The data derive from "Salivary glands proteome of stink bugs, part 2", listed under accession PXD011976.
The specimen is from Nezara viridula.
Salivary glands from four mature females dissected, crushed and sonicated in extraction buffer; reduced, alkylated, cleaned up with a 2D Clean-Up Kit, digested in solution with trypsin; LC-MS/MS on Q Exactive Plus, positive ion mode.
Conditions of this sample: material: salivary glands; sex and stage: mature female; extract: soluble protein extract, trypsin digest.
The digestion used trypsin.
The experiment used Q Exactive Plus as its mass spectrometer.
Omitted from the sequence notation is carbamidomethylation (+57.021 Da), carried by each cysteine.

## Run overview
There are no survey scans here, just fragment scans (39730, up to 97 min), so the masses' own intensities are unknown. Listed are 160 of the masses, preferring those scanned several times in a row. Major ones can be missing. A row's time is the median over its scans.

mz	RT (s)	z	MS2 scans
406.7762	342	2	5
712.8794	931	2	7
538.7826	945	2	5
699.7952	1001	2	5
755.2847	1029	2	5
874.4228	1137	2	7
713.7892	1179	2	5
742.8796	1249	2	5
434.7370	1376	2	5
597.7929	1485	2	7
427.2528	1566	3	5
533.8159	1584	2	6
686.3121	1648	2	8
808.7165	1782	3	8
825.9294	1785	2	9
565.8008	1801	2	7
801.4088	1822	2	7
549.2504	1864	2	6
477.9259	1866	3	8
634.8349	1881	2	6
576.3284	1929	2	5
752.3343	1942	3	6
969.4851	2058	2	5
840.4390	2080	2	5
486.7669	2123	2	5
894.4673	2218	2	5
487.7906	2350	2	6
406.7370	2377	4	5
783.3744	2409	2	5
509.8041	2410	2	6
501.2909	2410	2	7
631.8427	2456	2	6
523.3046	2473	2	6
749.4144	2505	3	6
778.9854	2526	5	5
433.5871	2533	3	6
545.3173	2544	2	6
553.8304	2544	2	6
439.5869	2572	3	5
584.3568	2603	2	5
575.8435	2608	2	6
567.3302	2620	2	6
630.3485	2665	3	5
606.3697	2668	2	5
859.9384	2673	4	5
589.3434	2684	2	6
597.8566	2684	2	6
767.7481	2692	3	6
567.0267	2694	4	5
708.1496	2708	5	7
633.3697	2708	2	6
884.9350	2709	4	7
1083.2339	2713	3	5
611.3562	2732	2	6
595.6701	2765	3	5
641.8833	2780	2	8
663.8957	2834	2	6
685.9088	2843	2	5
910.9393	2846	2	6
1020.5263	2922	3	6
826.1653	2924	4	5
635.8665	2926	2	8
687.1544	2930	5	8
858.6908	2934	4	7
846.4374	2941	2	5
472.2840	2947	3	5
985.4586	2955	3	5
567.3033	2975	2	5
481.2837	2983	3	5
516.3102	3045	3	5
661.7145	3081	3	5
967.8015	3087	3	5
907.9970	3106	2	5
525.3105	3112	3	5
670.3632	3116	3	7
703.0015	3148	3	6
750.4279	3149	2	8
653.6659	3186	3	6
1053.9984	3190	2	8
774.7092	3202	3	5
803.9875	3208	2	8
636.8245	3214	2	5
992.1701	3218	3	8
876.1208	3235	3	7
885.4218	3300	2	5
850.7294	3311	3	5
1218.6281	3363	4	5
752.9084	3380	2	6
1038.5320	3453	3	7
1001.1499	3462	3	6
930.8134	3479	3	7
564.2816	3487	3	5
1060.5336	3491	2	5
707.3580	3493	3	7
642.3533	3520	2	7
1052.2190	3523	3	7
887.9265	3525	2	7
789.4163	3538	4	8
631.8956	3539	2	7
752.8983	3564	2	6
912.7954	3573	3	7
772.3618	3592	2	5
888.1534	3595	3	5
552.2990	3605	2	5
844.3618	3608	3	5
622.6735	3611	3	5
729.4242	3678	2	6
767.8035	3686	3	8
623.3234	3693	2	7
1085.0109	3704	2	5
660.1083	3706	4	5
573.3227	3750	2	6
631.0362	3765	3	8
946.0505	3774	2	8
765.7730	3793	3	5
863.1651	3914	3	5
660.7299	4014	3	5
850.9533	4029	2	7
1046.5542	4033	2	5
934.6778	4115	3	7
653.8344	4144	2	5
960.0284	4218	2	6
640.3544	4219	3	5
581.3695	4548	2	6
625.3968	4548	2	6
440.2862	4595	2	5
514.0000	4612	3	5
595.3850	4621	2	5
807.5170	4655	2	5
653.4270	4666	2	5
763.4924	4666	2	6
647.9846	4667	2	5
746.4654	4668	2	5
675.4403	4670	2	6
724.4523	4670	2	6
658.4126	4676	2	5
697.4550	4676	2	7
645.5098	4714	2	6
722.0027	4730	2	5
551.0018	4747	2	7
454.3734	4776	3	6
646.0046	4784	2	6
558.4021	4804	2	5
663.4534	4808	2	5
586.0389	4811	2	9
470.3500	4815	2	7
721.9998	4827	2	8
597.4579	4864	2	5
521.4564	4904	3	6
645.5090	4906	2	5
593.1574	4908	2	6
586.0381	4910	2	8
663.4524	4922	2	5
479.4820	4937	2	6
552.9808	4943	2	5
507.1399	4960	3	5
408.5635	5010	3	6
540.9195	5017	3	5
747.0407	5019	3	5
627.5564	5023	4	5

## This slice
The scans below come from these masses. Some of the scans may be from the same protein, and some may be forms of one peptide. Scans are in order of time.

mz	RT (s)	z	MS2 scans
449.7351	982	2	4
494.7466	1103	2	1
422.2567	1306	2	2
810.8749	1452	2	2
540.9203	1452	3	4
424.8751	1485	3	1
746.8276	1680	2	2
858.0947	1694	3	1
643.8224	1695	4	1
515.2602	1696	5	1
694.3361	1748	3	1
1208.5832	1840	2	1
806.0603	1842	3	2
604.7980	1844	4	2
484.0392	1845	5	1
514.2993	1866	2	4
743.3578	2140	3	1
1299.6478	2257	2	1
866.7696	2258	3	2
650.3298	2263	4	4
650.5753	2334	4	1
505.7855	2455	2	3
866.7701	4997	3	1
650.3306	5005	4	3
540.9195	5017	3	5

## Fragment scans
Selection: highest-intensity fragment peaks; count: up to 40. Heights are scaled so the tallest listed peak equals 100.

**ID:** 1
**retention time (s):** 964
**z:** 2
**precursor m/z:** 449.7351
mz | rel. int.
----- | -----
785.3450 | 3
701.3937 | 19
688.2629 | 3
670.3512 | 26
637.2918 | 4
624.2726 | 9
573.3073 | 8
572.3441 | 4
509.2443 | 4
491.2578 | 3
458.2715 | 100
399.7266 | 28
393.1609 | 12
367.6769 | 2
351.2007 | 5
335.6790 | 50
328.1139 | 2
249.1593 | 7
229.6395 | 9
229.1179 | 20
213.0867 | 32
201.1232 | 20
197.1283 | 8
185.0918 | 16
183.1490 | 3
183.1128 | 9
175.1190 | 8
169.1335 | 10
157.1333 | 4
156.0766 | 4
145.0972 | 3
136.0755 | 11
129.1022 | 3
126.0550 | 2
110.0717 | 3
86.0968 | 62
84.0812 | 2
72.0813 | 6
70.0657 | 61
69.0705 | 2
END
Top hit: IDPDPSVR
Reliability: good
Other contenders: nothing close
Source protein: Carbonic anhydrase (NEZAVI_LOCUS622, A0A9P0E6A7)
Matched peaks:
458.2715	y4
86.0968	imm. L/I
70.0657	imm. P
335.6790	y6 2+
213.0867	int(DP)
670.3512	y6
201.1232	a2
229.1179	b2
185.0918	int(PS)
229.6395	y4 2+
175.1190	y1
72.0813	imm. V
328.1139	int(DPD)

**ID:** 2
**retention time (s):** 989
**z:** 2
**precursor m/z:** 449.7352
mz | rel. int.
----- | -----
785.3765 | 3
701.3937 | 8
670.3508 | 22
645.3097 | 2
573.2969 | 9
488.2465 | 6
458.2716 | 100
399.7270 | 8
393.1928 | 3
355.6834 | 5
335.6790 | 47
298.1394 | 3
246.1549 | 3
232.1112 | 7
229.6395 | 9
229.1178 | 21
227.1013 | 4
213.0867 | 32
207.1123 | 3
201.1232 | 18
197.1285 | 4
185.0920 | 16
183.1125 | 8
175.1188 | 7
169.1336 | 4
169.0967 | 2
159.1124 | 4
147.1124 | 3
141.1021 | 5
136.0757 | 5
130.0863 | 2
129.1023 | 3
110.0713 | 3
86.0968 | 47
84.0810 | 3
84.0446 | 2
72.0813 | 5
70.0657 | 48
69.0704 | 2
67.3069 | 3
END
Same precursor as scan 1 and at about the same time. The peaks in common include that scan's b2, y1, y4, y4 2+, y6 and y6 2+.
Top hit: IDPDPSVR
Reliability: firm
Other contenders: nothing close
Source protein: Carbonic anhydrase (NEZAVI_LOCUS622, A0A9P0E6A7)
Matched peaks:
458.2716	y4
70.0657	imm. P
335.6790	y6 2+
86.0968	imm. L/I
213.0867	int(DP)
670.3508	y6
229.1178	b2
201.1232	a2
185.0920	int(PS)
229.6395	y4 2+
573.2969	y5
175.1188	y1
72.0813	imm. V
785.3765	y7
393.1928	y7 2+

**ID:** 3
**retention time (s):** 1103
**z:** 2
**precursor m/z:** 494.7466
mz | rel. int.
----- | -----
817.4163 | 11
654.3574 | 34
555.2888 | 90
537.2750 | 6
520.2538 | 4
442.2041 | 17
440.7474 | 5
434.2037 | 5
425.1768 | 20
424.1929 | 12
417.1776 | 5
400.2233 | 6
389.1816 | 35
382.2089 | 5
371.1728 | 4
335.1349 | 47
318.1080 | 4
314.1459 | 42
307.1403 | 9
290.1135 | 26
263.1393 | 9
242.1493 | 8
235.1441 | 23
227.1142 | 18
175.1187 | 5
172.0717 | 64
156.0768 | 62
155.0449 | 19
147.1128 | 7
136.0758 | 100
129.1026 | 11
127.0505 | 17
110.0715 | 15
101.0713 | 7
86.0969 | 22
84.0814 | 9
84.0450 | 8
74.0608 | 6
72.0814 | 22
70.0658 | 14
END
Top hit: GNYVLQSAH
Reliability: firm
Other contenders: nothing close
Source protein: Carbonic anhydrase (NEZAVI_LOCUS622, A0A9P0E6A7)
Matched peaks:
136.0758	imm. Y
555.2888	y5
172.0717	b2
156.0768	y1
335.1349	b3
314.1459	y3
654.3574	y6
235.1441	int(YV-CO)
86.0969	imm. L/I
72.0814	imm. V
425.1768	y4-NH3
155.0449	b2-NH3
227.1142	y2
442.2041	y4
110.0715	imm. H
424.1929	y4-H2O
817.4163	y7
263.1393	int(YV)
307.1403	a3
84.0450	imm. Q-NH3
242.1493	int(LQ)
101.0713	imm. Q
537.2750	y5-H2O
434.2037	b4
417.1776	b4-NH3
318.1080	b3-NH3

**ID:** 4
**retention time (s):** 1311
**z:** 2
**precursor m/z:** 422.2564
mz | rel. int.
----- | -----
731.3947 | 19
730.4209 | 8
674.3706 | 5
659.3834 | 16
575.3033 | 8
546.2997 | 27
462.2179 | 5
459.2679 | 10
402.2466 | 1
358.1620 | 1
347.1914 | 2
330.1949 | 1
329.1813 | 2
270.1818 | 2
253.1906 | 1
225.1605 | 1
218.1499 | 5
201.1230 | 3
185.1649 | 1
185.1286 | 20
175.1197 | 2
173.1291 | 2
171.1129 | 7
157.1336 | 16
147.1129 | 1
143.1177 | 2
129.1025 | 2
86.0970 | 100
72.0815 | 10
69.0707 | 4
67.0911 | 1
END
Top hit: IAISGGGLR
Reliability: firm
Other contenders: nothing close
Source protein: Carbonic anhydrase (NEZAVI_LOCUS622, A0A9P0E6A7)
Matched peaks:
86.0970	imm. L/I
546.2997	y6
185.1286	b2
659.3834	y7
157.1336	a2
459.2679	y5
730.4209	y8
201.1230	int(IS)
329.1813	int(AISG)
175.1197	y1
173.1291	int(IS-CO)
402.2466	y4
330.1949	y7 2+
Probably mixed in: IGVLDEAK, 2+, precursor 422.74. Ions: y1 147.1129, b2 171.1129, y2 218.1499, b3 270.1818, y3 347.1914, y4 462.2179, y5 575.3033, y6 674.3706, y7 731.3947

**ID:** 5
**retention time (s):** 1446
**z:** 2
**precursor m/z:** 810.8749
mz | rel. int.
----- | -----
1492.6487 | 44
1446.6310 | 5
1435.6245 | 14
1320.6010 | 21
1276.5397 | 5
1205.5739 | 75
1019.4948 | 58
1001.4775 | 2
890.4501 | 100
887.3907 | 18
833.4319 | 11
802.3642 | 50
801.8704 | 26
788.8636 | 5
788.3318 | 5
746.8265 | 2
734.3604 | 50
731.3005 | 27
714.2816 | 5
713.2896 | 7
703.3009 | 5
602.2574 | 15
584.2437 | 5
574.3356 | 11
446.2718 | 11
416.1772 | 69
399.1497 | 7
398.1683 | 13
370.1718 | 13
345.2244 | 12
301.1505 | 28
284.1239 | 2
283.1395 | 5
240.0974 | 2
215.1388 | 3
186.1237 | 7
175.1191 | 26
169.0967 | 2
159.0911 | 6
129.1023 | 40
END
Top hit: KGDDWEGVCQTGIR
Reliability: firm
Other contenders: nothing close
Source protein: Carbonic anhydrase (NEZAVI_LOCUS622, A0A9P0E6A7)
Matched peaks:
890.4501	y8
1205.5739	y10
416.1772	b4
1019.4948	y9
802.3642	p-NH3 2+
734.3604	y6
1492.6487	y13
301.1505	b3
731.3005	b6
175.1191	y1
801.8704	p-H2O 2+
1320.6010	y11
887.3907	b8
602.2574	b5
1435.6245	y12
398.1683	b4-H2O
345.2244	y3
833.4319	y7
446.2718	y4
574.3356	y5
399.1497	b4-NH3
186.1237	b2
713.2896	b6-H2O
159.0911	imm. W
703.3009	a6
1446.6310	b13
584.2437	b5-H2O
283.1395	b3-H2O
1001.4775	y9-H2O
746.8265	y13 2+
284.1239	b3-NH3
169.0967	b2-NH3

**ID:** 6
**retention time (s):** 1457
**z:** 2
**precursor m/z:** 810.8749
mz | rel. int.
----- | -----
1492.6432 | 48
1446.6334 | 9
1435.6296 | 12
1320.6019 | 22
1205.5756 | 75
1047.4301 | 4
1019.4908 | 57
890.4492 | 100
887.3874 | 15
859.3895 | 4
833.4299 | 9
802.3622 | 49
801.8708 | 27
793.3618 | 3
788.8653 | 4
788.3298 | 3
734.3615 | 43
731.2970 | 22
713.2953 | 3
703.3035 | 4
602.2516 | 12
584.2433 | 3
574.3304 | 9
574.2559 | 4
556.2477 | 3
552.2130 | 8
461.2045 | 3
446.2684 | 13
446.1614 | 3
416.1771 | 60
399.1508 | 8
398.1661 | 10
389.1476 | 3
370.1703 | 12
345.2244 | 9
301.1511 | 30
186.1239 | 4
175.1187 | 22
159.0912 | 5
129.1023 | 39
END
The same precursor as scan 5 and at about the same time. Recurring here: scan 5's y6, y7, y8, y9, y10, y11, y12 and y13.
Top hit: KGDDWEGVCQTGIR
Reliability: firm
Other contenders: nothing close
Source protein: Carbonic anhydrase (NEZAVI_LOCUS622, A0A9P0E6A7)
Matched peaks:
890.4492	y8
1205.5756	y10
416.1771	b4
1019.4908	y9
802.3622	p-NH3 2+
1492.6432	y13
734.3615	y6
301.1511	b3
801.8708	p-H2O 2+
175.1187	y1
731.2970	b6
1320.6019	y11
887.3874	b8
446.2684	y4
602.2516	b5
1435.6296	y12
398.1661	b4-H2O
345.2244	y3
574.3304	y5
1446.6334	b13
833.4299	y7
399.1508	b4-NH3
159.0912	imm. W
1047.4301	b9
186.1239	b2
703.3035	a6
859.3895	a8
584.2433	b5-H2O
713.2953	b6-H2O
788.3298	b7

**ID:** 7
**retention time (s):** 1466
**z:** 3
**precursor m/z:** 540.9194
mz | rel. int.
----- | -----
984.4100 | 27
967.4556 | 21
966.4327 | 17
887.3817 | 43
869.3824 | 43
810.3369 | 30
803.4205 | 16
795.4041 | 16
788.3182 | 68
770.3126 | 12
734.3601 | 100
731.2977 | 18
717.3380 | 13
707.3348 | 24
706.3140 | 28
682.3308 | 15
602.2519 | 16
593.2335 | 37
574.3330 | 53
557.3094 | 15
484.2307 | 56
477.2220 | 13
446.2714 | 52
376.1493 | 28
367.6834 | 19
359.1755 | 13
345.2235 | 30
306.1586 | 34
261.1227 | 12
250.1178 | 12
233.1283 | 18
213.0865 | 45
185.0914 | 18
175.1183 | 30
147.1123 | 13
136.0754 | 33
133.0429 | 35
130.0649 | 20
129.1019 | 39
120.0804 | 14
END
The same neutral mass as scan 5, in a different charge state and at about the same time. Shared peaks include that scan's b5, b6, b8, y1, y3, y4, y5 and y6.
Top hit: KGDDWEGVCQTGIR
Reliability: firm
Other contenders: nothing close
Source protein: Carbonic anhydrase (NEZAVI_LOCUS622, A0A9P0E6A7)
Matched peaks:
734.3601	y6
788.3182	b7
574.3330	y5
446.2714	y4
869.3824	b8-H2O
887.3817	b8
133.0429	imm. C(cam)
175.1183	y1
345.2235	y3
367.6834	y6 2+
731.2977	b6
602.2519	b5
717.3380	y6-NH3
770.3126	b7-H2O

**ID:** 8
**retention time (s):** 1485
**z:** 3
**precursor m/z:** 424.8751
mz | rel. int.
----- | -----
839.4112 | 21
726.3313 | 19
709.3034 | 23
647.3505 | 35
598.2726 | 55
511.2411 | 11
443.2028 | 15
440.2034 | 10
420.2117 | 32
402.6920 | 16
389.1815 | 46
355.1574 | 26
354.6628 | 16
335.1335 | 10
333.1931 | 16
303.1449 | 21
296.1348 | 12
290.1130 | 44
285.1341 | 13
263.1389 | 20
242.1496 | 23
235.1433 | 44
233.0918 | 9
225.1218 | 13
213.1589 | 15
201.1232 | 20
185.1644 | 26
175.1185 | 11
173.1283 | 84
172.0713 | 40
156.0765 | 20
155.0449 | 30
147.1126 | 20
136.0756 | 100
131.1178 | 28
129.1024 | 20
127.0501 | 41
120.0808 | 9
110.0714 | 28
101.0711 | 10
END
Against scan 3, this peptide measures about 284.12 Da heavier. The peaks in common include that scan's b2, b3 and y1. Moved by the same mass: scan 3's y2 to 511.2411 (y4 here), y3 to 598.2726 (y5 here), y4 to 726.3313 (y6 here), y5 to 839.4112 (y7 here).
Top hit: GNYVLQSAHFH
Reliability: firm
Other contenders: nothing close
Source protein: Carbonic anhydrase (NEZAVI_LOCUS622, A0A9P0E6A7)
Matched peaks:
136.0756	imm. Y
598.2726	y5
235.1433	int(YV-CO)
172.0713	b2
420.2117	y7 2+
155.0449	b2-NH3
110.0714	imm. H
355.1574	y6-NH3 2+
185.1644	int(VL-CO)
242.1496	int(LQ)
709.3034	y6-NH3
303.1449	y2
839.4112	y7
263.1389	int(YV)
156.0765	y1
726.3313	y6
354.6628	y6-H2O 2+
443.2028	int(SAHF)
213.1589	int(VL)
285.1341	y2-H2O
296.1348	int(SAH)
511.2411	y4
440.2034	y3
335.1335	b3
101.0711	imm. Q
120.0808	imm. F

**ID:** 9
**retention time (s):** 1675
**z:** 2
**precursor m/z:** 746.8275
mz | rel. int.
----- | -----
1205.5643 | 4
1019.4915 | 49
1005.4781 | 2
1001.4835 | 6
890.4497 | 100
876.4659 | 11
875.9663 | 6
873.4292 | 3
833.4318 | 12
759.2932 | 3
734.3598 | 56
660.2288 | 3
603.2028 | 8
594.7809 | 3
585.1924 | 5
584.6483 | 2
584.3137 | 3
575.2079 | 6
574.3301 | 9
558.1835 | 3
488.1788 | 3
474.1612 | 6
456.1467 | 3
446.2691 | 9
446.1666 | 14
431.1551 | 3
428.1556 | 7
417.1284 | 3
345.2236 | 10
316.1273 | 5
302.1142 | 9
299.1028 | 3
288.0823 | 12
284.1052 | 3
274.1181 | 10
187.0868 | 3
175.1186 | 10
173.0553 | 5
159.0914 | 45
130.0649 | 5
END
Compared with scan 5, the neutral mass is about 128.09 Da lighter. The peaks in common include that scan's y3, y4, y5, y6, y7, y8, y9 and y10. Shifted by that mass: scan 5's b3 to 173.0553 (b2 here), b4 to 288.0823 (b3 here), b5 to 474.1612 (b4 here), b6 to 603.2028 (b5 here), b8 to 759.2932 (b7 here).
Top hit: GDDWEGVCQTGIR
Reliability: firm
Other contenders: nothing close
Source protein: Carbonic anhydrase (NEZAVI_LOCUS622, A0A9P0E6A7)
Matched peaks:
890.4497	y8
734.3598	y6
1019.4915	y9
159.0914	imm. W
446.1666	a4
833.4318	y7
288.0823	b3
274.1181	int(DW-CO)
175.1186	y1
345.2236	y3
446.2691	y4
302.1142	int(DW)
574.3301	y5
603.2028	b5
1001.4835	y9-H2O
474.1612	b4
575.2079	a5
173.0553	b2
316.1273	int(WE)
585.1924	b5-H2O
1205.5643	y10
431.1551	int(DWE)
873.4292	y8-NH3
759.2932	b7
456.1467	b4-H2O
660.2288	b6
594.7809	y10-NH3 2+
488.1788	int(DWEG)

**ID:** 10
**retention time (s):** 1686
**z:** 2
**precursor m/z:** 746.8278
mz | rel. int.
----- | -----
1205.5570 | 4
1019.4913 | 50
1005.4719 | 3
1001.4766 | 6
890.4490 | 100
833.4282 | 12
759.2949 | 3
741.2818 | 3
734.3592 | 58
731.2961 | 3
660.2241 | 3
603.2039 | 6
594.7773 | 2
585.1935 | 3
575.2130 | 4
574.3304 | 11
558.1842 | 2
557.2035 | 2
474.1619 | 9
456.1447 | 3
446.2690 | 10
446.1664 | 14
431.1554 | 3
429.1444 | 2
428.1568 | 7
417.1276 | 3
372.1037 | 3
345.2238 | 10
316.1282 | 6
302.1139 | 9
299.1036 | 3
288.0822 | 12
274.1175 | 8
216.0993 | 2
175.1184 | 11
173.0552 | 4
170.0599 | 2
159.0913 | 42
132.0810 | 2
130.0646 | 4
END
The same precursor as scan 9 and at about the same time. Shared peaks include that scan's y1, y3, y4, y5, y6, y7, y8 and y9.
Top hit: GDDWEGVCQTGIR
Reliability: firm
Other contenders: nothing close
Source protein: Carbonic anhydrase (NEZAVI_LOCUS622, A0A9P0E6A7)
Matched peaks:
890.4490	y8
734.3592	y6
1019.4913	y9
159.0913	imm. W
446.1664	a4
833.4282	y7
288.0822	b3
574.3304	y5
175.1184	y1
446.2690	y4
345.2238	y3
302.1139	int(DW)
474.1619	b4
274.1175	int(DW-CO)
603.2039	b5
316.1282	int(WE)
1001.4766	y9-H2O
173.0552	b2
731.2961	a7
759.2949	b7
431.1554	int(DWE)
660.2241	b6
585.1935	b5-H2O
741.2818	b7-H2O
594.7773	y10-NH3 2+

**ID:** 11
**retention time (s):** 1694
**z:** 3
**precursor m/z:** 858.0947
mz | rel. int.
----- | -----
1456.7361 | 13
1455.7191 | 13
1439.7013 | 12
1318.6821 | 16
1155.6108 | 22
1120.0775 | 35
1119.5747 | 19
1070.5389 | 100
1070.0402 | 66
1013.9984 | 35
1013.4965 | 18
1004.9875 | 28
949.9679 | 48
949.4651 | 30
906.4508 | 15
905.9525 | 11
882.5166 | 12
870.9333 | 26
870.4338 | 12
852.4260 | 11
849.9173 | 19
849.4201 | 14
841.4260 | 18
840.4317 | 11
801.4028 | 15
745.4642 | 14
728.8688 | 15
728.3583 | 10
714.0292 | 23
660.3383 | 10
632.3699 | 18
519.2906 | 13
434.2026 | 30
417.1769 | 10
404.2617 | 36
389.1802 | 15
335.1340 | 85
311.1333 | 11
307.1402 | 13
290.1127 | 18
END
Against scan 8, the neutral mass is about 1299.66 Da heavier. Shared peaks include that scan's b3. Shifted by that mass, divided by the ion's charge: scan 8's y1 to 1455.7191 (y12 here), y7 2+ to 1070.0402 (y18 2+ here).
Top hit: GNYVLQSAHFHYGSEHLIDTKR
Reliability: firm
Other contenders: nothing close
Source protein: Carbonic anhydrase (NEZAVI_LOCUS622, A0A9P0E6A7)
Matched peaks:
1070.5389	y18 2+ isotope
335.1340	b3
1070.0402	y18 2+
949.9679	y16 2+ isotope
404.2617	y3
1013.9984	y17 2+ isotope
1120.0775	y19 2+ isotope
434.2026	b4
949.4651	y16 2+
1004.9875	y17-NH3 2+
1155.6108	y10
1119.5747	y19 2+
1013.4965	y17 2+
632.3699	y5
1318.6821	y11
906.4508	y15 2+ isotope
745.4642	y6
519.2906	y4
307.1402	a3
1455.7191	y12
882.5166	y7
870.4338	y14 2+
905.9525	y15 2+
852.4260	p-NH3 3+
417.1769	b4-NH3

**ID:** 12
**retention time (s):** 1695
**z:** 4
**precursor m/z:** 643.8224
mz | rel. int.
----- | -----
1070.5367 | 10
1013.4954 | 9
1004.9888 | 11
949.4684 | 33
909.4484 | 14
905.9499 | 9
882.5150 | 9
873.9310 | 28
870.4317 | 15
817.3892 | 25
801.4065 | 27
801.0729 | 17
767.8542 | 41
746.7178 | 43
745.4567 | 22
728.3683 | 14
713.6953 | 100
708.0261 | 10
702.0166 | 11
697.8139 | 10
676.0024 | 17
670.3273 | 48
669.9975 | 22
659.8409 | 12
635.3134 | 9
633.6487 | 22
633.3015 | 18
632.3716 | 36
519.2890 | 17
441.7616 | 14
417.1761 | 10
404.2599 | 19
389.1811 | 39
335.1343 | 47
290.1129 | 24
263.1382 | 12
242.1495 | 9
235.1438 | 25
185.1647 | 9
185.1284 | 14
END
The same neutral mass as scan 11, in a different charge state and at about the same time. The peaks in common include that scan's y4, y5, y6, y7, y14 2+, y15 2+, y16 2+ and y17 2+.
Top hit: GNYVLQSAHFHYGSEHLIDTKR
Reliability: firm
Other contenders: nothing close
Source protein: Carbonic anhydrase (NEZAVI_LOCUS622, A0A9P0E6A7)
Matched peaks:
713.6953	y18 3+
335.1343	b3
746.7178	y19 3+
632.3716	y5
949.4684	y16 2+
801.4065	y20 3+ isotope
235.1438	int(YV-CO)
745.4567	y6
404.2599	y3
676.0024	y17 3+
519.2890	y4
801.0729	y20 3+
870.4317	y14 2+
728.3683	y12 2+
441.7616	y7 2+
659.8409	y11 2+
263.1382	int(YV)
1004.9888	y17-NH3 2+
417.1761	b4-NH3
242.1495	int(LQ)
905.9499	y15 2+
1013.4954	y17 2+
882.5150	y7

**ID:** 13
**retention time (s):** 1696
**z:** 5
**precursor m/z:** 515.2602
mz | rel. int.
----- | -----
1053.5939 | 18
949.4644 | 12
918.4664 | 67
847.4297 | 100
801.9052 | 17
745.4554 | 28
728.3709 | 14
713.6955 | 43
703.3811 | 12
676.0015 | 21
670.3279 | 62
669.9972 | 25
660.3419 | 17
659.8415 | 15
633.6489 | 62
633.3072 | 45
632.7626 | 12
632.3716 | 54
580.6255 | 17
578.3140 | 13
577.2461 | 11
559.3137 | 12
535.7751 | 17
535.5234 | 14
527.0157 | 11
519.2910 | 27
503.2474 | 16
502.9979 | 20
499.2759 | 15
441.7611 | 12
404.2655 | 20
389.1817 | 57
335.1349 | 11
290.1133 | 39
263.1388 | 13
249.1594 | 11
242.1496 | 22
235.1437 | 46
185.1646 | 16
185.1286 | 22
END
Same neutral mass as scan 11, in a different charge state and at about the same time. Shared peaks include scan 11's b3, y3, y4, y5, y6 and y16 2+.
Top hit: GNYVLQSAHFHYGSEHLIDTKR
Reliability: firm
Other contenders: nothing close
Source protein: Carbonic anhydrase (NEZAVI_LOCUS622, A0A9P0E6A7)
Matched peaks:
632.3716	y5
713.6955	y18 3+
745.4554	y6
519.2910	y4
676.0015	y17 3+
404.2655	y3
660.3419	y11 2+ isotope
580.6255	y14 3+
801.9052	y13 2+
659.8415	y11 2+
728.3709	y12 2+
578.3140	y10 2+
441.7611	y7 2+
949.4644	y16 2+
249.1594	y6 3+
335.1349	b3

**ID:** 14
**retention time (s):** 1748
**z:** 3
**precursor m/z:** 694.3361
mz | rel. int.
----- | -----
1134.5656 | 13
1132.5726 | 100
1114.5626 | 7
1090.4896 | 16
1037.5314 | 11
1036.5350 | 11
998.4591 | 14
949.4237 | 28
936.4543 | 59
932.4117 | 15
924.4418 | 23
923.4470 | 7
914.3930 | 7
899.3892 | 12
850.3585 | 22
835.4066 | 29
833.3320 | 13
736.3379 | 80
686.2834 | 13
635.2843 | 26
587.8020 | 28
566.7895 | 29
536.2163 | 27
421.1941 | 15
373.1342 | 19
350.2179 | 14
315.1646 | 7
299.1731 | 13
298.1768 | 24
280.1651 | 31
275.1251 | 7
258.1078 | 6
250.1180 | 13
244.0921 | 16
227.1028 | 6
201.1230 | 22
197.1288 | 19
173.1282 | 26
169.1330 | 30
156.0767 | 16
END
Top hit: LSNYDQEVPVTVTVDQHH
Reliability: firm
Other contenders: nothing close
Source protein: Carbonic anhydrase (NEZAVI_LOCUS622, A0A9P0E6A7)
Matched peaks:
1132.5726	y10
736.3379	y6
936.4543	y8
280.1651	int(PVT-H2O)
169.1330	int(VP-CO)
835.4066	y7
566.7895	y10 2+
949.4237	b8
536.2163	y4
173.1282	a2
635.2843	y5
298.1768	int(PVT)
201.1230	b2
850.3585	b7
197.1288	int(VP)
373.1342	int(DQE)
244.0921	int(DQ)
156.0767	y1
932.4117	b8-NH3
421.1941	y3
833.3320	b7-NH3
275.1251	y2-H2O
315.1646	b3
1114.5626	y10-H2O
258.1078	int(QE)

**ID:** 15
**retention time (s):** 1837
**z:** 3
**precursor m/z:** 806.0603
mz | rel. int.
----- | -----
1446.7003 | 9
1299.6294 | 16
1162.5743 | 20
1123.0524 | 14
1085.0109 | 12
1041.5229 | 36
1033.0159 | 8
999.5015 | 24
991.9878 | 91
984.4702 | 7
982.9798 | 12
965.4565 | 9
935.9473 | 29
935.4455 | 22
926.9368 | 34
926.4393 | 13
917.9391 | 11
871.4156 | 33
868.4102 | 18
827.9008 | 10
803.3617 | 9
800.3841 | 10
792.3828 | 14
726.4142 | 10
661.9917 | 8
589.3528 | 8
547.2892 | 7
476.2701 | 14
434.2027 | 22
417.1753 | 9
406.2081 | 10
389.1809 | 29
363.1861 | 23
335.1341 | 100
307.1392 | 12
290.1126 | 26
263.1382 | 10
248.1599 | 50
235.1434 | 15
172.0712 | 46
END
Compared with scan 12, this peptide measures about 156.10 Da lighter. The peaks in common include that scan's b3. Shifted by that mass: that scan's y3 to 248.1599 (y2 here), y4 to 363.1861 (y3 here), y5 to 476.2701 (y4 here), y6 to 589.3528 (y5 here), y7 to 726.4142 (y6 here).
Top hit: GNYVLQSAHFHYGSEHLIDTK
Reliability: firm
Other contenders: nothing close
Source protein: Carbonic anhydrase (NEZAVI_LOCUS622, A0A9P0E6A7)
Matched peaks:
335.1341	b3
991.9878	y17 2+
248.1599	y2
172.0712	b2
1041.5229	y18 2+
926.9368	y16-NH3 2+
871.4156	y15 2+
935.9473	y16 2+ isotope
999.5015	y9
363.1861	y3
434.2027	b4
935.4455	y16 2+
1162.5743	y10
1299.6294	y11
235.1434	int(YV-CO)
476.2701	y4
1123.0524	y19 2+
792.3828	y13 2+
926.4393	y16-H2O 2+
307.1392	a3
1085.0109	b19 2+
982.9798	y17-H2O 2+
406.2081	a4
726.4142	y6
800.3841	p-NH3 3+
827.9008	y14 2+
263.1382	int(YV)
1446.7003	y12
417.1753	b4-NH3
589.3528	y5
1033.0159	y18-NH3 2+
547.2892	b5

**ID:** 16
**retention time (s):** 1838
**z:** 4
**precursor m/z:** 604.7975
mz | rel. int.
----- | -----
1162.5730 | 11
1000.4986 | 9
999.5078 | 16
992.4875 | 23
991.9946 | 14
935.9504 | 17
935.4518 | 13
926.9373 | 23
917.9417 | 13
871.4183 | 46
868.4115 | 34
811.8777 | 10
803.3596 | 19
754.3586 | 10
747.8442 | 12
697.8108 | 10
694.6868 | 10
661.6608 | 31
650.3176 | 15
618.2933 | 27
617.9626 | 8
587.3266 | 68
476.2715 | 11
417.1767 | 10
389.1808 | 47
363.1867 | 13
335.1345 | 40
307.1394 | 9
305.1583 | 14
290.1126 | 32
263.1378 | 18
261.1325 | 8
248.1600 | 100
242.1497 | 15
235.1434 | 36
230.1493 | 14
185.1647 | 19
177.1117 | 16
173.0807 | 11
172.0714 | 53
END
Same neutral mass as scan 15, at another charge and at about the same time. The peaks in common include that scan's y2, y3, y4, y9, y10, y15 2+, y16 2+ and y17 2+.
Top hit: GNYVLQSAHFHYGSEHLIDTK
Reliability: firm
Other contenders: nothing close
Source protein: Carbonic anhydrase (NEZAVI_LOCUS622, A0A9P0E6A7)
Matched peaks:
248.1600	y2
172.0714	b2
871.4183	y15 2+
335.1345	b3
235.1434	int(YV-CO)
661.6608	y17 3+
992.4875	y17 2+ isotope
926.9373	y16-NH3 2+
263.1378	int(YV)
935.9504	y16 2+ isotope
999.5078	y9
650.3176	y11 2+
242.1497	int(LQ)
991.9946	y17 2+
230.1493	y2-H2O
935.4518	y16 2+
363.1867	y3
1162.5730	y10
476.2715	y4
417.1767	b4-NH3
694.6868	y18 3+
307.1394	a3

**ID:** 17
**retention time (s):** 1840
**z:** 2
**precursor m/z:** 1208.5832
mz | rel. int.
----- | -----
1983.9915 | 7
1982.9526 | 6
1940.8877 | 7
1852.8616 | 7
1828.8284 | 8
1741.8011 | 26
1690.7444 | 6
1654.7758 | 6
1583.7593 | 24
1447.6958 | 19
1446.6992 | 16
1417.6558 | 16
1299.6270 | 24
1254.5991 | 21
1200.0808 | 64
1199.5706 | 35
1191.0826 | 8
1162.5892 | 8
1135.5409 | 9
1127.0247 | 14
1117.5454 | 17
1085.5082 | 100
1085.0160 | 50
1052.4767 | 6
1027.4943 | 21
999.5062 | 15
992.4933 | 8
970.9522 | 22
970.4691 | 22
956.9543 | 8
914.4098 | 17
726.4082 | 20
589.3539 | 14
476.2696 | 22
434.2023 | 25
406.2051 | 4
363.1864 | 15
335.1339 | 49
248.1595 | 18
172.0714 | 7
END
Same neutral mass as scan 15, at another charge and at about the same time. The peaks in common include scan 15's y2, y3, y4, y5, y6, y9, y11 and y12.
Top hit: GNYVLQSAHFHYGSEHLIDTK
Reliability: firm
Other contenders: nothing close
Source protein: Carbonic anhydrase (NEZAVI_LOCUS622, A0A9P0E6A7)
Matched peaks:
1085.5082	b19 2+ isotope
1200.0808	p-NH3 2+
1085.0160	b19 2+
335.1339	b3
1199.5706	p-H2O 2+
434.2023	b4
1299.6270	y11
1583.7593	y13
970.4691	b9
476.2696	y4
970.9522	b17 2+
1254.5991	b11
1027.4943	b18 2+
726.4082	y6
1447.6958	y12 isotope
248.1595	y2
1117.5454	b10
914.4098	b16 2+
1446.6992	y12
1417.6558	b12
999.5062	y9
363.1864	y3
1127.0247	b20-NH3 2+
589.3539	y5
1135.5409	b20 2+
172.0714	b2
1940.8877	b17
1852.8616	y16-NH3
1982.9526	y17
1690.7444	b15
1654.7758	y14
406.2051	a4

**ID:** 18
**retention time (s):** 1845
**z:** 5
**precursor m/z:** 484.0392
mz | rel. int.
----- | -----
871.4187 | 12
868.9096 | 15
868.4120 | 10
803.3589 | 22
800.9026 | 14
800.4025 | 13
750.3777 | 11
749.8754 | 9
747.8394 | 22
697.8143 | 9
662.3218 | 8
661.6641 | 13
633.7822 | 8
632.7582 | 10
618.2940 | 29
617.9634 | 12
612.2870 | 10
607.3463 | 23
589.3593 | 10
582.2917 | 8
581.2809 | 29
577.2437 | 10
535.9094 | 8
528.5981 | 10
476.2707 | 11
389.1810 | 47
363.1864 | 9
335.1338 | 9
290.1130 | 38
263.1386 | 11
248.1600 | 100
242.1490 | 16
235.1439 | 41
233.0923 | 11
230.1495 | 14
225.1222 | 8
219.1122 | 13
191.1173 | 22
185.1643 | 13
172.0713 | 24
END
The same neutral mass as scan 15, in a different charge state and at about the same time. Shared peaks include that scan's b2, b3, y2, y3, y4, y5 and y15 2+.
Top hit: GNYVLQSAHFHYGSEHLIDTK
Reliability: good
Other contenders: nothing close
Source protein: Carbonic anhydrase (NEZAVI_LOCUS622, A0A9P0E6A7)
Matched peaks:
248.1600	y2
581.2809	y15 3+
172.0713	b2
230.1495	y2-H2O
661.6641	y17 3+
871.4187	y15 2+
476.2707	y4
589.3593	y5
363.1864	y3
335.1338	b3

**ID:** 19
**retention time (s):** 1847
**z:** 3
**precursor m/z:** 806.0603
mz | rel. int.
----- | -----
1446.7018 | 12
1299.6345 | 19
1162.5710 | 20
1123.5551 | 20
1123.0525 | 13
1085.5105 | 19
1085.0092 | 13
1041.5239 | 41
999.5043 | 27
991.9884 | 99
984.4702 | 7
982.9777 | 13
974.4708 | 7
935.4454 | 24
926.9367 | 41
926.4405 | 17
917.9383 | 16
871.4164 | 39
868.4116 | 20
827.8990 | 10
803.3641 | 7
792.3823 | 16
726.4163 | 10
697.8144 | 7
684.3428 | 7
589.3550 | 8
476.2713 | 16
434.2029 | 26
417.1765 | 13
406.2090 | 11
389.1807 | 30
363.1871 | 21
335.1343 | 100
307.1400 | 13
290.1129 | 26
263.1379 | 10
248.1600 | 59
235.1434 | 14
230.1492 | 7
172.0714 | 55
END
The same precursor as scan 15 and at about the same time. Recurring here: scan 15's y12, y13 2+, y14 2+, y15 2+, y16 2+, y17 2+, y18 2+ and y19 2+.
Top hit: GNYVLQSAHFHYGSEHLIDTK
Reliability: firm
Other contenders: nothing close
Source protein: Carbonic anhydrase (NEZAVI_LOCUS622, A0A9P0E6A7)
Matched peaks:
335.1343	b3
991.9884	y17 2+
248.1600	y2
172.0714	b2
926.9367	y16-NH3 2+
1041.5239	y18 2+
871.4164	y15 2+
999.5043	y9
434.2029	b4
935.4454	y16 2+
363.1871	y3
1123.5551	y19 2+ isotope
1162.5710	y10
1085.5105	b19 2+ isotope
1299.6345	y11
926.4405	y16-H2O 2+
792.3823	y13 2+
476.2713	y4
235.1434	int(YV-CO)
307.1400	a3
1123.0525	y19 2+
982.9777	y17-H2O 2+
417.1765	b4-NH3
1085.0092	b19 2+
1446.7018	y12
406.2090	a4
827.8990	y14 2+
726.4163	y6
263.1379	int(YV)
589.3550	y5
230.1492	y2-H2O

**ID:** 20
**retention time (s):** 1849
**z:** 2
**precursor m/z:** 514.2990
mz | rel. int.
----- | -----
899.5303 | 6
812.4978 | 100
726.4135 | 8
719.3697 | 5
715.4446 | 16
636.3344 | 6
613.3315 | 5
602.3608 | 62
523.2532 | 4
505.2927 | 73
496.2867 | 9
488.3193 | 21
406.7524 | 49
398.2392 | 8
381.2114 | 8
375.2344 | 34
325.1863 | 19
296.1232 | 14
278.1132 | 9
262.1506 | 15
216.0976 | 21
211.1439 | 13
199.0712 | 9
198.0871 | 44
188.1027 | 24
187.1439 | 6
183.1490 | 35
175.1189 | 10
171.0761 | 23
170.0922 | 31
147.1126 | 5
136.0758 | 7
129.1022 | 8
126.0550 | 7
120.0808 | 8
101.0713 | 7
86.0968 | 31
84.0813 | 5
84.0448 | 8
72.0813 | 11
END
Top hit: QSPINILSR
Reliability: firm
Other contenders: nothing close
Source protein: Carbonic anhydrase (NEZAVI_LOCUS622, A0A9P0E6A7)
Matched peaks:
812.4978	y7
505.2927	p-H2O 2+
602.3608	y5
406.7524	y7 2+
198.0871	b2-H2O
183.1490	int(PI-CO)
375.2344	y3
86.0968	imm. L/I
188.1027	a2
216.0976	b2
488.3193	y4
325.1863	int(PIN)
715.4446	y6
262.1506	y2
296.1232	b3-NH3
211.1439	int(PI)
175.1189	y1
199.0712	b2-NH3
398.2392	y7-NH3 2+
84.0448	imm. Q-NH3
101.0713	a1
636.3344	b6-NH3
899.5303	y8
523.2532	b5-NH3

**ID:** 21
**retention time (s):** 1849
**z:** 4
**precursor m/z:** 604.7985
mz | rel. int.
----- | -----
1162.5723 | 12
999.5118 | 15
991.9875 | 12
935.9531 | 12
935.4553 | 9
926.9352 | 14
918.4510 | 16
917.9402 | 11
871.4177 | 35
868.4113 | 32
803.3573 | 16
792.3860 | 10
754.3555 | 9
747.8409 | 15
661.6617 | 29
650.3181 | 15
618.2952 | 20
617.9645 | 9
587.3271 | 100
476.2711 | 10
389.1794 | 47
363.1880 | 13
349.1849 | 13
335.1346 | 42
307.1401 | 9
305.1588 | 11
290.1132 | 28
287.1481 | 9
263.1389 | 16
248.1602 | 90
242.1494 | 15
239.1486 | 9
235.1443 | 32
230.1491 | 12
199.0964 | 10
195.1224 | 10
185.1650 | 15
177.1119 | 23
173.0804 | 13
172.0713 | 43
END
The same precursor as scan 16 and at about the same time. Recurring here: scan 16's y4, y9, y10, y11 2+, y15 2+, y16 2+, y17 2+ and y17 3+.
Top hit: GNYVLQSAHFHYGSEHLIDTK
Reliability: firm
Other contenders: nothing close
Source protein: Carbonic anhydrase (NEZAVI_LOCUS622, A0A9P0E6A7)
Matched peaks:
248.1602	y2
172.0713	b2
335.1346	b3
871.4177	y15 2+
235.1443	int(YV-CO)
661.6617	y17 3+
263.1389	int(YV)
242.1494	int(LQ)
999.5118	y9
650.3181	y11 2+
926.9352	y16-NH3 2+
363.1880	y3
991.9875	y17 2+
1162.5723	y10
935.9531	y16 2+ isotope
230.1491	y2-H2O
476.2711	y4
792.3860	y13 2+
935.4553	y16 2+
307.1401	a3

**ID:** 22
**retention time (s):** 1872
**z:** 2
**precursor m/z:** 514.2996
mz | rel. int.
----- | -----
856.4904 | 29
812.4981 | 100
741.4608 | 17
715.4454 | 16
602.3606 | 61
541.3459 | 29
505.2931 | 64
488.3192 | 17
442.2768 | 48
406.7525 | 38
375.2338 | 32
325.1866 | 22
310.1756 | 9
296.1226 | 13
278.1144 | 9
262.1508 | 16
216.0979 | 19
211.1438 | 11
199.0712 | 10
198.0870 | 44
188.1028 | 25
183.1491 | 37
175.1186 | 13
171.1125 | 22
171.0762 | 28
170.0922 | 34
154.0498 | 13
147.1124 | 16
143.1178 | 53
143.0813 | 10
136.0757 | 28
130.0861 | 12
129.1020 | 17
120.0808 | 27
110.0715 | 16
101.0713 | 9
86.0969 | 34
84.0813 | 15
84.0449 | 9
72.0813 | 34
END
The same precursor as scan 20 and at about the same time. The peaks in common include that scan's y1, y2, y3, y4, y5, y6, y7 and y7 2+.
Top hit: QSPINILSR
Reliability: firm
Other contenders: nothing close
Source protein: Carbonic anhydrase (NEZAVI_LOCUS622, A0A9P0E6A7)
Matched peaks:
812.4981	y7
505.2931	p-H2O 2+
602.3606	y5
198.0870	b2-H2O
406.7525	y7 2+
183.1491	int(PI-CO)
86.0969	imm. L/I
375.2338	y3
188.1028	a2
325.1866	int(PIN)
216.0979	b2
488.3192	y4
715.4454	y6
262.1508	y2
296.1226	b3-NH3
175.1186	y1
211.1438	int(PI)
199.0712	b2-NH3
101.0713	a1
84.0449	imm. Q-NH3

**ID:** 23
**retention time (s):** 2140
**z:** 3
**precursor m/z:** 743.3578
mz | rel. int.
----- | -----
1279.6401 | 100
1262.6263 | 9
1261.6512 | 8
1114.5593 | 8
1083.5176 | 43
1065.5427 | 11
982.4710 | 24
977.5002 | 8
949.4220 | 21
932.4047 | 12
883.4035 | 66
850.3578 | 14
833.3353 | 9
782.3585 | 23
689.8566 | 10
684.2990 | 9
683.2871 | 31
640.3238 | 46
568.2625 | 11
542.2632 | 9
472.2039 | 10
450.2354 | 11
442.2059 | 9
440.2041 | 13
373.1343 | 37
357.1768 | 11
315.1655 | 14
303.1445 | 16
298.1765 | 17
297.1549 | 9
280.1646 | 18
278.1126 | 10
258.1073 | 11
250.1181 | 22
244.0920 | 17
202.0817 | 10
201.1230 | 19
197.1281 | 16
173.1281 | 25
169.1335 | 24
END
Against scan 14, the neutral mass is about 147.07 Da heavier. Shared peaks include scan 14's b2, b3, b7 and b8. Moved by the same mass: that scan's y1 to 303.1445 (y2 here), y3 to 568.2625 (y4 here), y4 to 683.2871 (y5 here), y5 to 782.3585 (y6 here), y6 to 883.4035 (y7 here).
Top hit: LSNYDQEVPVTVTVDQHHF
Reliability: firm
Other contenders: nothing close
Source protein: Carbonic anhydrase (NEZAVI_LOCUS622, A0A9P0E6A7)
Matched peaks:
1279.6401	y11
883.4035	y7
640.3238	y11 2+
1083.5176	y9
373.1343	int(DQE)
683.2871	y5
173.1281	a2
169.1335	int(VP-CO)
982.4710	y8
782.3585	y6
250.1181	int(NY-CO)
949.4220	b8
201.1230	b2
280.1646	int(PVT-H2O)
298.1765	int(PVT)
244.0920	int(DQ)
303.1445	y2
197.1281	int(VP)
850.3578	b7
315.1655	b3
440.2041	y3
932.4047	b8-NH3
258.1073	int(QE)
568.2625	y4
357.1768	int(QEV)
202.0817	int(SN)
278.1126	int(NY)
472.2039	int(DQEV)
689.8566	y12 2+
297.1549	b3-H2O
442.2059	y7 2+
833.3353	b7-NH3
542.2632	y9 2+

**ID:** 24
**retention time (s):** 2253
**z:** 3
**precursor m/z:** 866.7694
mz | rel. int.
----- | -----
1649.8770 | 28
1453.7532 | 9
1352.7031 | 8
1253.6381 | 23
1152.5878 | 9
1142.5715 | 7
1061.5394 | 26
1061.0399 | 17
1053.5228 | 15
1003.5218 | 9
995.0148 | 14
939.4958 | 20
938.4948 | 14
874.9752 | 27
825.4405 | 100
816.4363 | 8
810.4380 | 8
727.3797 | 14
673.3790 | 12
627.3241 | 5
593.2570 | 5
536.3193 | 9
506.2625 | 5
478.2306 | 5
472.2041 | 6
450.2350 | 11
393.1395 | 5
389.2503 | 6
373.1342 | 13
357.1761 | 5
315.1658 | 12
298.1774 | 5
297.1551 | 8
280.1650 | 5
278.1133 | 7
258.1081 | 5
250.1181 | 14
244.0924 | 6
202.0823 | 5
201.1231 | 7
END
Against scan 23, the neutral mass is about 370.23 Da heavier. Shared peaks include that scan's b2 and b3. Moved by the same mass: that scan's y2 to 673.3790 (y5 here), y3 to 810.4380 (y6 here), y4 to 938.4948 (y7 here), y5 to 1053.5228 (y8 here), y6 to 1152.5878 (y9 here).
Top hit: LSNYDQEVPVTVTVDQHHFTIR
Reliability: firm
Other contenders: nothing close
Source protein: Carbonic anhydrase (NEZAVI_LOCUS622, A0A9P0E6A7)
Matched peaks:
825.4405	y14 2+
1649.8770	y14
874.9752	y15 2+
1061.5394	y18 2+ isotope
1253.6381	y10
939.4958	y16 2+
1061.0399	y18 2+
1053.5228	y8
250.1181	int(NY-CO)
727.3797	y12 2+
938.4948	y7
995.0148	y17-NH3 2+
373.1342	int(DQE)
315.1658	b3
673.3790	y5
450.2350	a4
536.3193	y4
1003.5218	y17 2+
1152.5878	y9
1453.7532	y12
810.4380	y6
1352.7031	y11
816.4363	y14-H2O 2+
297.1551	b3-H2O
278.1133	int(NY)
1142.5715	y19 2+
201.1231	b2
244.0924	int(DQ)
389.2503	y3
472.2041	int(DQEV)
593.2570	b5
298.1774	int(PVT)
202.0823	int(SN)
393.1395	int(NYD)
627.3241	y10 2+
478.2306	b4
357.1761	int(QEV)
258.1081	int(QE)
280.1650	int(PVT-H2O)

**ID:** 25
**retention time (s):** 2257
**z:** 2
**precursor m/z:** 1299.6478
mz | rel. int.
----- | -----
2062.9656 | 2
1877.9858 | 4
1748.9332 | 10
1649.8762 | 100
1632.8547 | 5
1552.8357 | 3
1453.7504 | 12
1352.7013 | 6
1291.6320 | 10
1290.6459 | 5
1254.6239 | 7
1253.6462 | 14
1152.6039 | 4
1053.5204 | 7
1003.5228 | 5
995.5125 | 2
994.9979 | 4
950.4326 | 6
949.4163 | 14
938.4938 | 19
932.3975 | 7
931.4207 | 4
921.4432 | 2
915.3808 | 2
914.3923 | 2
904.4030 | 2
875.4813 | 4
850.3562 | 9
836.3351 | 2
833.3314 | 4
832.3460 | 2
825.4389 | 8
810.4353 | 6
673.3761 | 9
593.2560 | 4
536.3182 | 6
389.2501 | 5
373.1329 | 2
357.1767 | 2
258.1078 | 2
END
Same neutral mass as scan 24, at another charge and at about the same time. Shared peaks include scan 24's y7, y8, y10, y11, y12, y14, y14 2+ and y17 2+.
Top hit: LSNYDQEVPVTVTVDQHHFTIR
Reliability: firm
Other contenders: nothing close
Source protein: Carbonic anhydrase (NEZAVI_LOCUS622, A0A9P0E6A7)
Matched peaks:
1649.8762	y14
938.4938	y7
949.4163	b8
1253.6462	y10
1453.7504	y12
1748.9332	y15
673.3761	y5
850.3562	b7
825.4389	y14 2+
1053.5204	y8
932.3975	b8-NH3
536.3182	y4
810.4353	y6
1352.7013	y11
1290.6459	p-H2O 2+
1632.8547	y14-NH3
1003.5228	y17 2+
389.2501	y3
833.3314	b7-NH3
593.2560	b5
1877.9858	y16
931.4207	b8-H2O
373.1329	int(DQE)
832.3460	b7-H2O
258.1078	int(QE)
357.1767	int(QEV)
2062.9656	b18

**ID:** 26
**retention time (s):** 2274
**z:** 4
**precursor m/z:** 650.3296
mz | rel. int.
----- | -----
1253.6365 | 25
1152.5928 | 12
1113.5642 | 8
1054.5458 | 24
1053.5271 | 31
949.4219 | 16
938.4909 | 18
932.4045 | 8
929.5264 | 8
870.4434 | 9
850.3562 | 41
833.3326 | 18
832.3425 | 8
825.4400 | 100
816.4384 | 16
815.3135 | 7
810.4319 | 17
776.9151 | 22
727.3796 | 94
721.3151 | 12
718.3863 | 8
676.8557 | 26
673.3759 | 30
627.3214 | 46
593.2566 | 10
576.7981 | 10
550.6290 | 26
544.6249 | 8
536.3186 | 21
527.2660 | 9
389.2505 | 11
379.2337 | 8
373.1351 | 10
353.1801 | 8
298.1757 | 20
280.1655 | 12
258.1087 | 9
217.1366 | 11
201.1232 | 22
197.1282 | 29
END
Same neutral mass as scan 24, at another charge and at about the same time. The peaks in common include scan 24's y6, y7, y8, y9, y10, y10 2+, y12 2+ and y14 2+.
Top hit: LSNYDQEVPVTVTVDQHHFTIR
Reliability: firm
Other contenders: nothing close
Source protein: Carbonic anhydrase (NEZAVI_LOCUS622, A0A9P0E6A7)
Matched peaks:
825.4400	y14 2+
727.3796	y12 2+
627.3214	y10 2+
850.3562	b7
1053.5271	y8
673.3759	y5
197.1282	int(VP)
676.8557	y11 2+
550.6290	y14 3+
1253.6365	y10
776.9151	y13 2+
201.1232	b2
536.3186	y4
298.1757	int(PVT)
938.4909	y7
833.3326	b7-NH3
810.4319	y6
816.4384	y14-H2O 2+
949.4219	b8
280.1655	int(PVT-H2O)
1152.5928	y9
721.3151	b6
389.2505	y3
373.1351	int(DQE)
576.7981	y9 2+
593.2566	b5
258.1087	int(QE)
527.2660	y8 2+
932.4045	b8-NH3
832.3425	b7-H2O

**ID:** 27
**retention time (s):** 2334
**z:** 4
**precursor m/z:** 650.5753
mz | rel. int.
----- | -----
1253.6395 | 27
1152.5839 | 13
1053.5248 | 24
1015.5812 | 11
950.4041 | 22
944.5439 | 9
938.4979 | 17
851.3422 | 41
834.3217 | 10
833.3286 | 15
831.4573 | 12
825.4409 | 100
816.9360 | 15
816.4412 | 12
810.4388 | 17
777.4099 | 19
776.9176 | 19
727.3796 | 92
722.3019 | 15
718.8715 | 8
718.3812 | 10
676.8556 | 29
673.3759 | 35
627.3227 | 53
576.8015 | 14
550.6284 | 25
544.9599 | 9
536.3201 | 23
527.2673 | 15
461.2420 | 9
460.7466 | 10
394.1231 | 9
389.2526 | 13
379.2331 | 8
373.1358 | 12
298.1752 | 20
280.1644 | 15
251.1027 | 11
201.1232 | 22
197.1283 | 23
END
Against scan 26, this peptide measures about 0.98 Da heavier. Recurring here: that scan's y9 2+, y10, y10 2+, y11 2+, y12 2+, y13 2+, y14 2+ and y14 3+. Shifted by that mass: that scan's b6 to 722.3019, b7 to 851.3422, b8 to 950.4041.
Top hit: LSN[Deamidated]YDQEVPVTVTVDQHHFTIR
Reliability: good
Other contenders: nothing close
Source protein: Carbonic anhydrase (NEZAVI_LOCUS622, A0A9P0E6A7)
Matched peaks:
825.4409	y14 2+
727.3796	y12 2+
627.3227	y10 2+
851.3422	b7
673.3759	y5
676.8556	y11 2+
1253.6395	y10
550.6284	y14 3+
1053.5248	y8
197.1283	int(VP)
536.3201	y4
201.1232	b2
950.4041	b8
298.1752	int(PVT)
776.9176	y13 2+
810.4388	y6
938.4979	y7
833.3286	b7-H2O
722.3019	b6
280.1644	int(PVT-H2O)
816.9360	y14-NH3 2+
527.2673	y8 2+
576.8015	y9 2+
1152.5839	y9
389.2526	y3
373.1358	int(DQE)
816.4412	y14-H2O 2+
834.3217	b7-NH3
460.7466	y7-H2O 2+
718.3812	y12-H2O 2+
394.1231	int(N[Deamidated]YD)
461.2420	y7-NH3 2+
718.8715	y12-NH3 2+

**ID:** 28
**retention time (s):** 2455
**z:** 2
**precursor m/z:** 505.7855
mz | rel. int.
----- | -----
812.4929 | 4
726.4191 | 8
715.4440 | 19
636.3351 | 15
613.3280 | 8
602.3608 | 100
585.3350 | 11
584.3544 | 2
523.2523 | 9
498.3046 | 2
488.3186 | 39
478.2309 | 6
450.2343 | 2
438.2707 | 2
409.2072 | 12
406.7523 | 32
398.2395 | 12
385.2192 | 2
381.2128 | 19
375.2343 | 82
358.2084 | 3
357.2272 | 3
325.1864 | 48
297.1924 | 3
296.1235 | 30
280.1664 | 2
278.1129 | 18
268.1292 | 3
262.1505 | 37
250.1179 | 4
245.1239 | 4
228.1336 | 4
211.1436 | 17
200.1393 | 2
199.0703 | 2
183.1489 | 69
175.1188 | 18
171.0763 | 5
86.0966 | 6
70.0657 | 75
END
Compared with scan 20, the neutral mass is about 17.03 Da lighter. The peaks in common include that scan's y1, y2, y3, y4, y5, y6, y7 and y7 2+. Shifted by that mass: scan 20's b2 to 199.0703.
Top hit: [Gln->pyro-Glu]-QSPINILSR
Reliability: firm
Other contenders: nothing close
Source protein: Carbonic anhydrase (NEZAVI_LOCUS622, A0A9P0E6A7)
Matched peaks:
602.3608	y5
375.2343	y3
70.0657	imm. P
183.1489	int(PI-CO)
325.1864	int(PIN)
488.3186	y4
262.1505	y2
406.7523	y7 2+
296.1235	b3
715.4440	y6
381.2128	a4
278.1129	b3-H2O
175.1188	y1
211.1436	int(PI)
636.3351	b6
398.2395	y7-NH3 2+
409.2072	b4
585.3350	y5-NH3
523.2523	b5
86.0966	imm. L/I
171.0763	a2
245.1239	y2-NH3
228.1336	int(IN)
812.4929	y7
358.2084	y3-NH3
268.1292	a3
357.2272	y3-H2O
199.0703	b2
438.2707	int(PINI)
200.1393	int(IN-CO)
584.3544	y5-H2O

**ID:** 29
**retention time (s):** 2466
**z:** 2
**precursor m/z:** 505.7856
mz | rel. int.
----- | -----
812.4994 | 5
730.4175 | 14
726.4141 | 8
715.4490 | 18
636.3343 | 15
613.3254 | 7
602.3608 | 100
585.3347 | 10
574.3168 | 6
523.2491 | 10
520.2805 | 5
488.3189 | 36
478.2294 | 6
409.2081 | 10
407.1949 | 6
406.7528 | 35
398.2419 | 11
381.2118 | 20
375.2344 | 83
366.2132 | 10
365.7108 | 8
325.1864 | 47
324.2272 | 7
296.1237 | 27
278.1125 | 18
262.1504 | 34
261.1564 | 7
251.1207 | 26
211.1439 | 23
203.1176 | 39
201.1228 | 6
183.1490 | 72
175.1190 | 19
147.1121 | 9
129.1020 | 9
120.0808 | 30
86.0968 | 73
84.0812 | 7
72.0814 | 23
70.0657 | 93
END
Same precursor as scan 28 and at about the same time. Shared peaks include that scan's y1, y2, y3, y4, y5, y6, y7 and y7 2+.
Top hit: [Gln->pyro-Glu]-QSPINILSR
Reliability: firm
Other contenders: nothing close
Source protein: Carbonic anhydrase (NEZAVI_LOCUS622, A0A9P0E6A7)
Matched peaks:
602.3608	y5
70.0657	imm. P
375.2344	y3
86.0968	imm. L/I
183.1490	int(PI-CO)
325.1864	int(PIN)
488.3189	y4
406.7528	y7 2+
262.1504	y2
296.1237	b3
211.1439	int(PI)
381.2118	a4
175.1190	y1
278.1125	b3-H2O
715.4490	y6
636.3343	b6
398.2419	y7-NH3 2+
409.2081	b4
585.3347	y5-NH3
523.2491	b5
201.1228	int(LS)
812.4994	y7

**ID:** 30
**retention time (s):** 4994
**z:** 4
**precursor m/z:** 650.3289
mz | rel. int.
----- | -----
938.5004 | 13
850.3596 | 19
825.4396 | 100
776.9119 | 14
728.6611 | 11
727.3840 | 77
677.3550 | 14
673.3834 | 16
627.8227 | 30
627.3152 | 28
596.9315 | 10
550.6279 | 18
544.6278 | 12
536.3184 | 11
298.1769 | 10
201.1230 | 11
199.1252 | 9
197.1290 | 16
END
Same neutral mass as scan 24, at another charge, but 46 min later. Shared peaks include that scan's b2, y4, y5, y7, y10 2+, y12 2+ and y14 2+.
Top hit: LSNYDQEVPVTVTVDQHHFTIR
Reliability: good
Other contenders: nothing close
Source protein: Carbonic anhydrase (NEZAVI_LOCUS622, A0A9P0E6A7)
Matched peaks:
825.4396	y14 2+
727.3840	y12 2+
627.8227	y10 2+ isotope
627.3152	y10 2+
850.3596	b7
550.6279	y14 3+
197.1290	int(VP)
673.3834	y5
776.9119	y13 2+
938.5004	y7
536.3184	y4
201.1230	b2
298.1769	int(PVT)

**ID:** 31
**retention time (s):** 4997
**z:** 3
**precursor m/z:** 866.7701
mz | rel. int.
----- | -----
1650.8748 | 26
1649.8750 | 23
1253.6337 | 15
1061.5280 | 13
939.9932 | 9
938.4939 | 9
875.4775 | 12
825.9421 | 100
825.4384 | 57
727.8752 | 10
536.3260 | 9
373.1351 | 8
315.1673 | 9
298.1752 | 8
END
The same neutral mass as scan 26, at another charge, but 45 min later. The peaks in common include that scan's y4, y7, y10 and y14 2+.
Top hit: LSNYDQEVPVTVTVDQHHFTIR
Reliability: tentative
Other contenders: nothing close
Source protein: Carbonic anhydrase (NEZAVI_LOCUS622, A0A9P0E6A7), if the peptide is right
Matched peaks:
825.9421	y14 2+ isotope
825.4384	y14 2+
1650.8748	y14 isotope
1649.8750	y14
1253.6337	y10
938.4939	y7
315.1673	b3
536.3260	y4
298.1752	int(PVT)
373.1351	int(DQE)

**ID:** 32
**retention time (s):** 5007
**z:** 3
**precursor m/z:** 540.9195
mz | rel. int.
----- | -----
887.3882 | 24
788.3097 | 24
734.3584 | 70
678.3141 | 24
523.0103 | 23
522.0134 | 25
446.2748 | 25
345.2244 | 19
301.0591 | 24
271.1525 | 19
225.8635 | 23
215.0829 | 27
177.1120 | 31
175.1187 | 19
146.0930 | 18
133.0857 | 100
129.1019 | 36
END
Same precursor as scan 7, but 59 min later. Recurring here: scan 7's b7, b8, y1, y3, y4 and y6.
Top hit: KGDDWEGVCQTGIR
Reliability: good
Other contenders: nothing close
Source protein: Carbonic anhydrase (NEZAVI_LOCUS622, A0A9P0E6A7)
Matched peaks:
734.3584	y6
446.2748	y4
887.3882	b8
788.3097	b7
175.1187	y1
345.2244	y3

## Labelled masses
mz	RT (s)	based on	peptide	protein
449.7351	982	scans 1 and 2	IDPDPSVR	Carbonic anhydrase (A0A9P0E6A7)
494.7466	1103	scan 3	GNYVLQSAH	Carbonic anhydrase (A0A9P0E6A7)
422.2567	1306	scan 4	IAISGGGLR	Carbonic anhydrase (A0A9P0E6A7)
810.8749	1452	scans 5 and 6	KGDDWEGVCQTGIR	Carbonic anhydrase (A0A9P0E6A7)
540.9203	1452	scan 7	KGDDWEGVCQTGIR	Carbonic anhydrase (A0A9P0E6A7)
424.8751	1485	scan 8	GNYVLQSAHFH	Carbonic anhydrase (A0A9P0E6A7)
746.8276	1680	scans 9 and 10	GDDWEGVCQTGIR	Carbonic anhydrase (A0A9P0E6A7)
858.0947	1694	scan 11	GNYVLQSAHFHYGSEHLIDTKR	Carbonic anhydrase (A0A9P0E6A7)
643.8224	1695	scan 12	GNYVLQSAHFHYGSEHLIDTKR	Carbonic anhydrase (A0A9P0E6A7)
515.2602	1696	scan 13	GNYVLQSAHFHYGSEHLIDTKR	Carbonic anhydrase (A0A9P0E6A7)
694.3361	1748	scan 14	LSNYDQEVPVTVTVDQHH	Carbonic anhydrase (A0A9P0E6A7)
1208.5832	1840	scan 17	GNYVLQSAHFHYGSEHLIDTK	Carbonic anhydrase (A0A9P0E6A7)
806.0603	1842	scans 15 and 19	GNYVLQSAHFHYGSEHLIDTK	Carbonic anhydrase (A0A9P0E6A7)
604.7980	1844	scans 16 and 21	GNYVLQSAHFHYGSEHLIDTK	Carbonic anhydrase (A0A9P0E6A7)
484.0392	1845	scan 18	GNYVLQSAHFHYGSEHLIDTK	Carbonic anhydrase (A0A9P0E6A7)
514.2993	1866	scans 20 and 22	QSPINILSR	Carbonic anhydrase (A0A9P0E6A7)
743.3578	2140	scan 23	LSNYDQEVPVTVTVDQHHF	Carbonic anhydrase (A0A9P0E6A7)
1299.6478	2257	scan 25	LSNYDQEVPVTVTVDQHHFTIR	Carbonic anhydrase (A0A9P0E6A7)
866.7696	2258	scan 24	LSNYDQEVPVTVTVDQHHFTIR	Carbonic anhydrase (A0A9P0E6A7)
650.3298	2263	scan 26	LSNYDQEVPVTVTVDQHHFTIR	Carbonic anhydrase (A0A9P0E6A7)
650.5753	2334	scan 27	LSN[Deamidated]YDQEVPVTVTVDQHHFTIR	Carbonic anhydrase (A0A9P0E6A7)
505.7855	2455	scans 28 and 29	[Gln->pyro-Glu]-QSPINILSR	Carbonic anhydrase (A0A9P0E6A7)
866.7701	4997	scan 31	LSNYDQEVPVTVTVDQHHFTIR (uncertain)	Carbonic anhydrase (A0A9P0E6A7), if the peptide is right
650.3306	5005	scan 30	LSNYDQEVPVTVTVDQHHFTIR	Carbonic anhydrase (A0A9P0E6A7)
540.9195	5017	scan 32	KGDDWEGVCQTGIR	Carbonic anhydrase (A0A9P0E6A7)

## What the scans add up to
- Scans 1, 2, 3, 4, 5, 6, 7, 8, 9, 10, 11, 12, 13, 14, 15, 16, 17, 18, 19, 20, 21, 22, 23, 24, 25, 26, 27, 28, 29, 30 and 32: 12 peptides of Carbonic anhydrase (NEZAVI_LOCUS622, A0A9P0E6A7). These scans cover residues 27-49 and 62-122 of its 274 residues. Scan 31 may belong here too.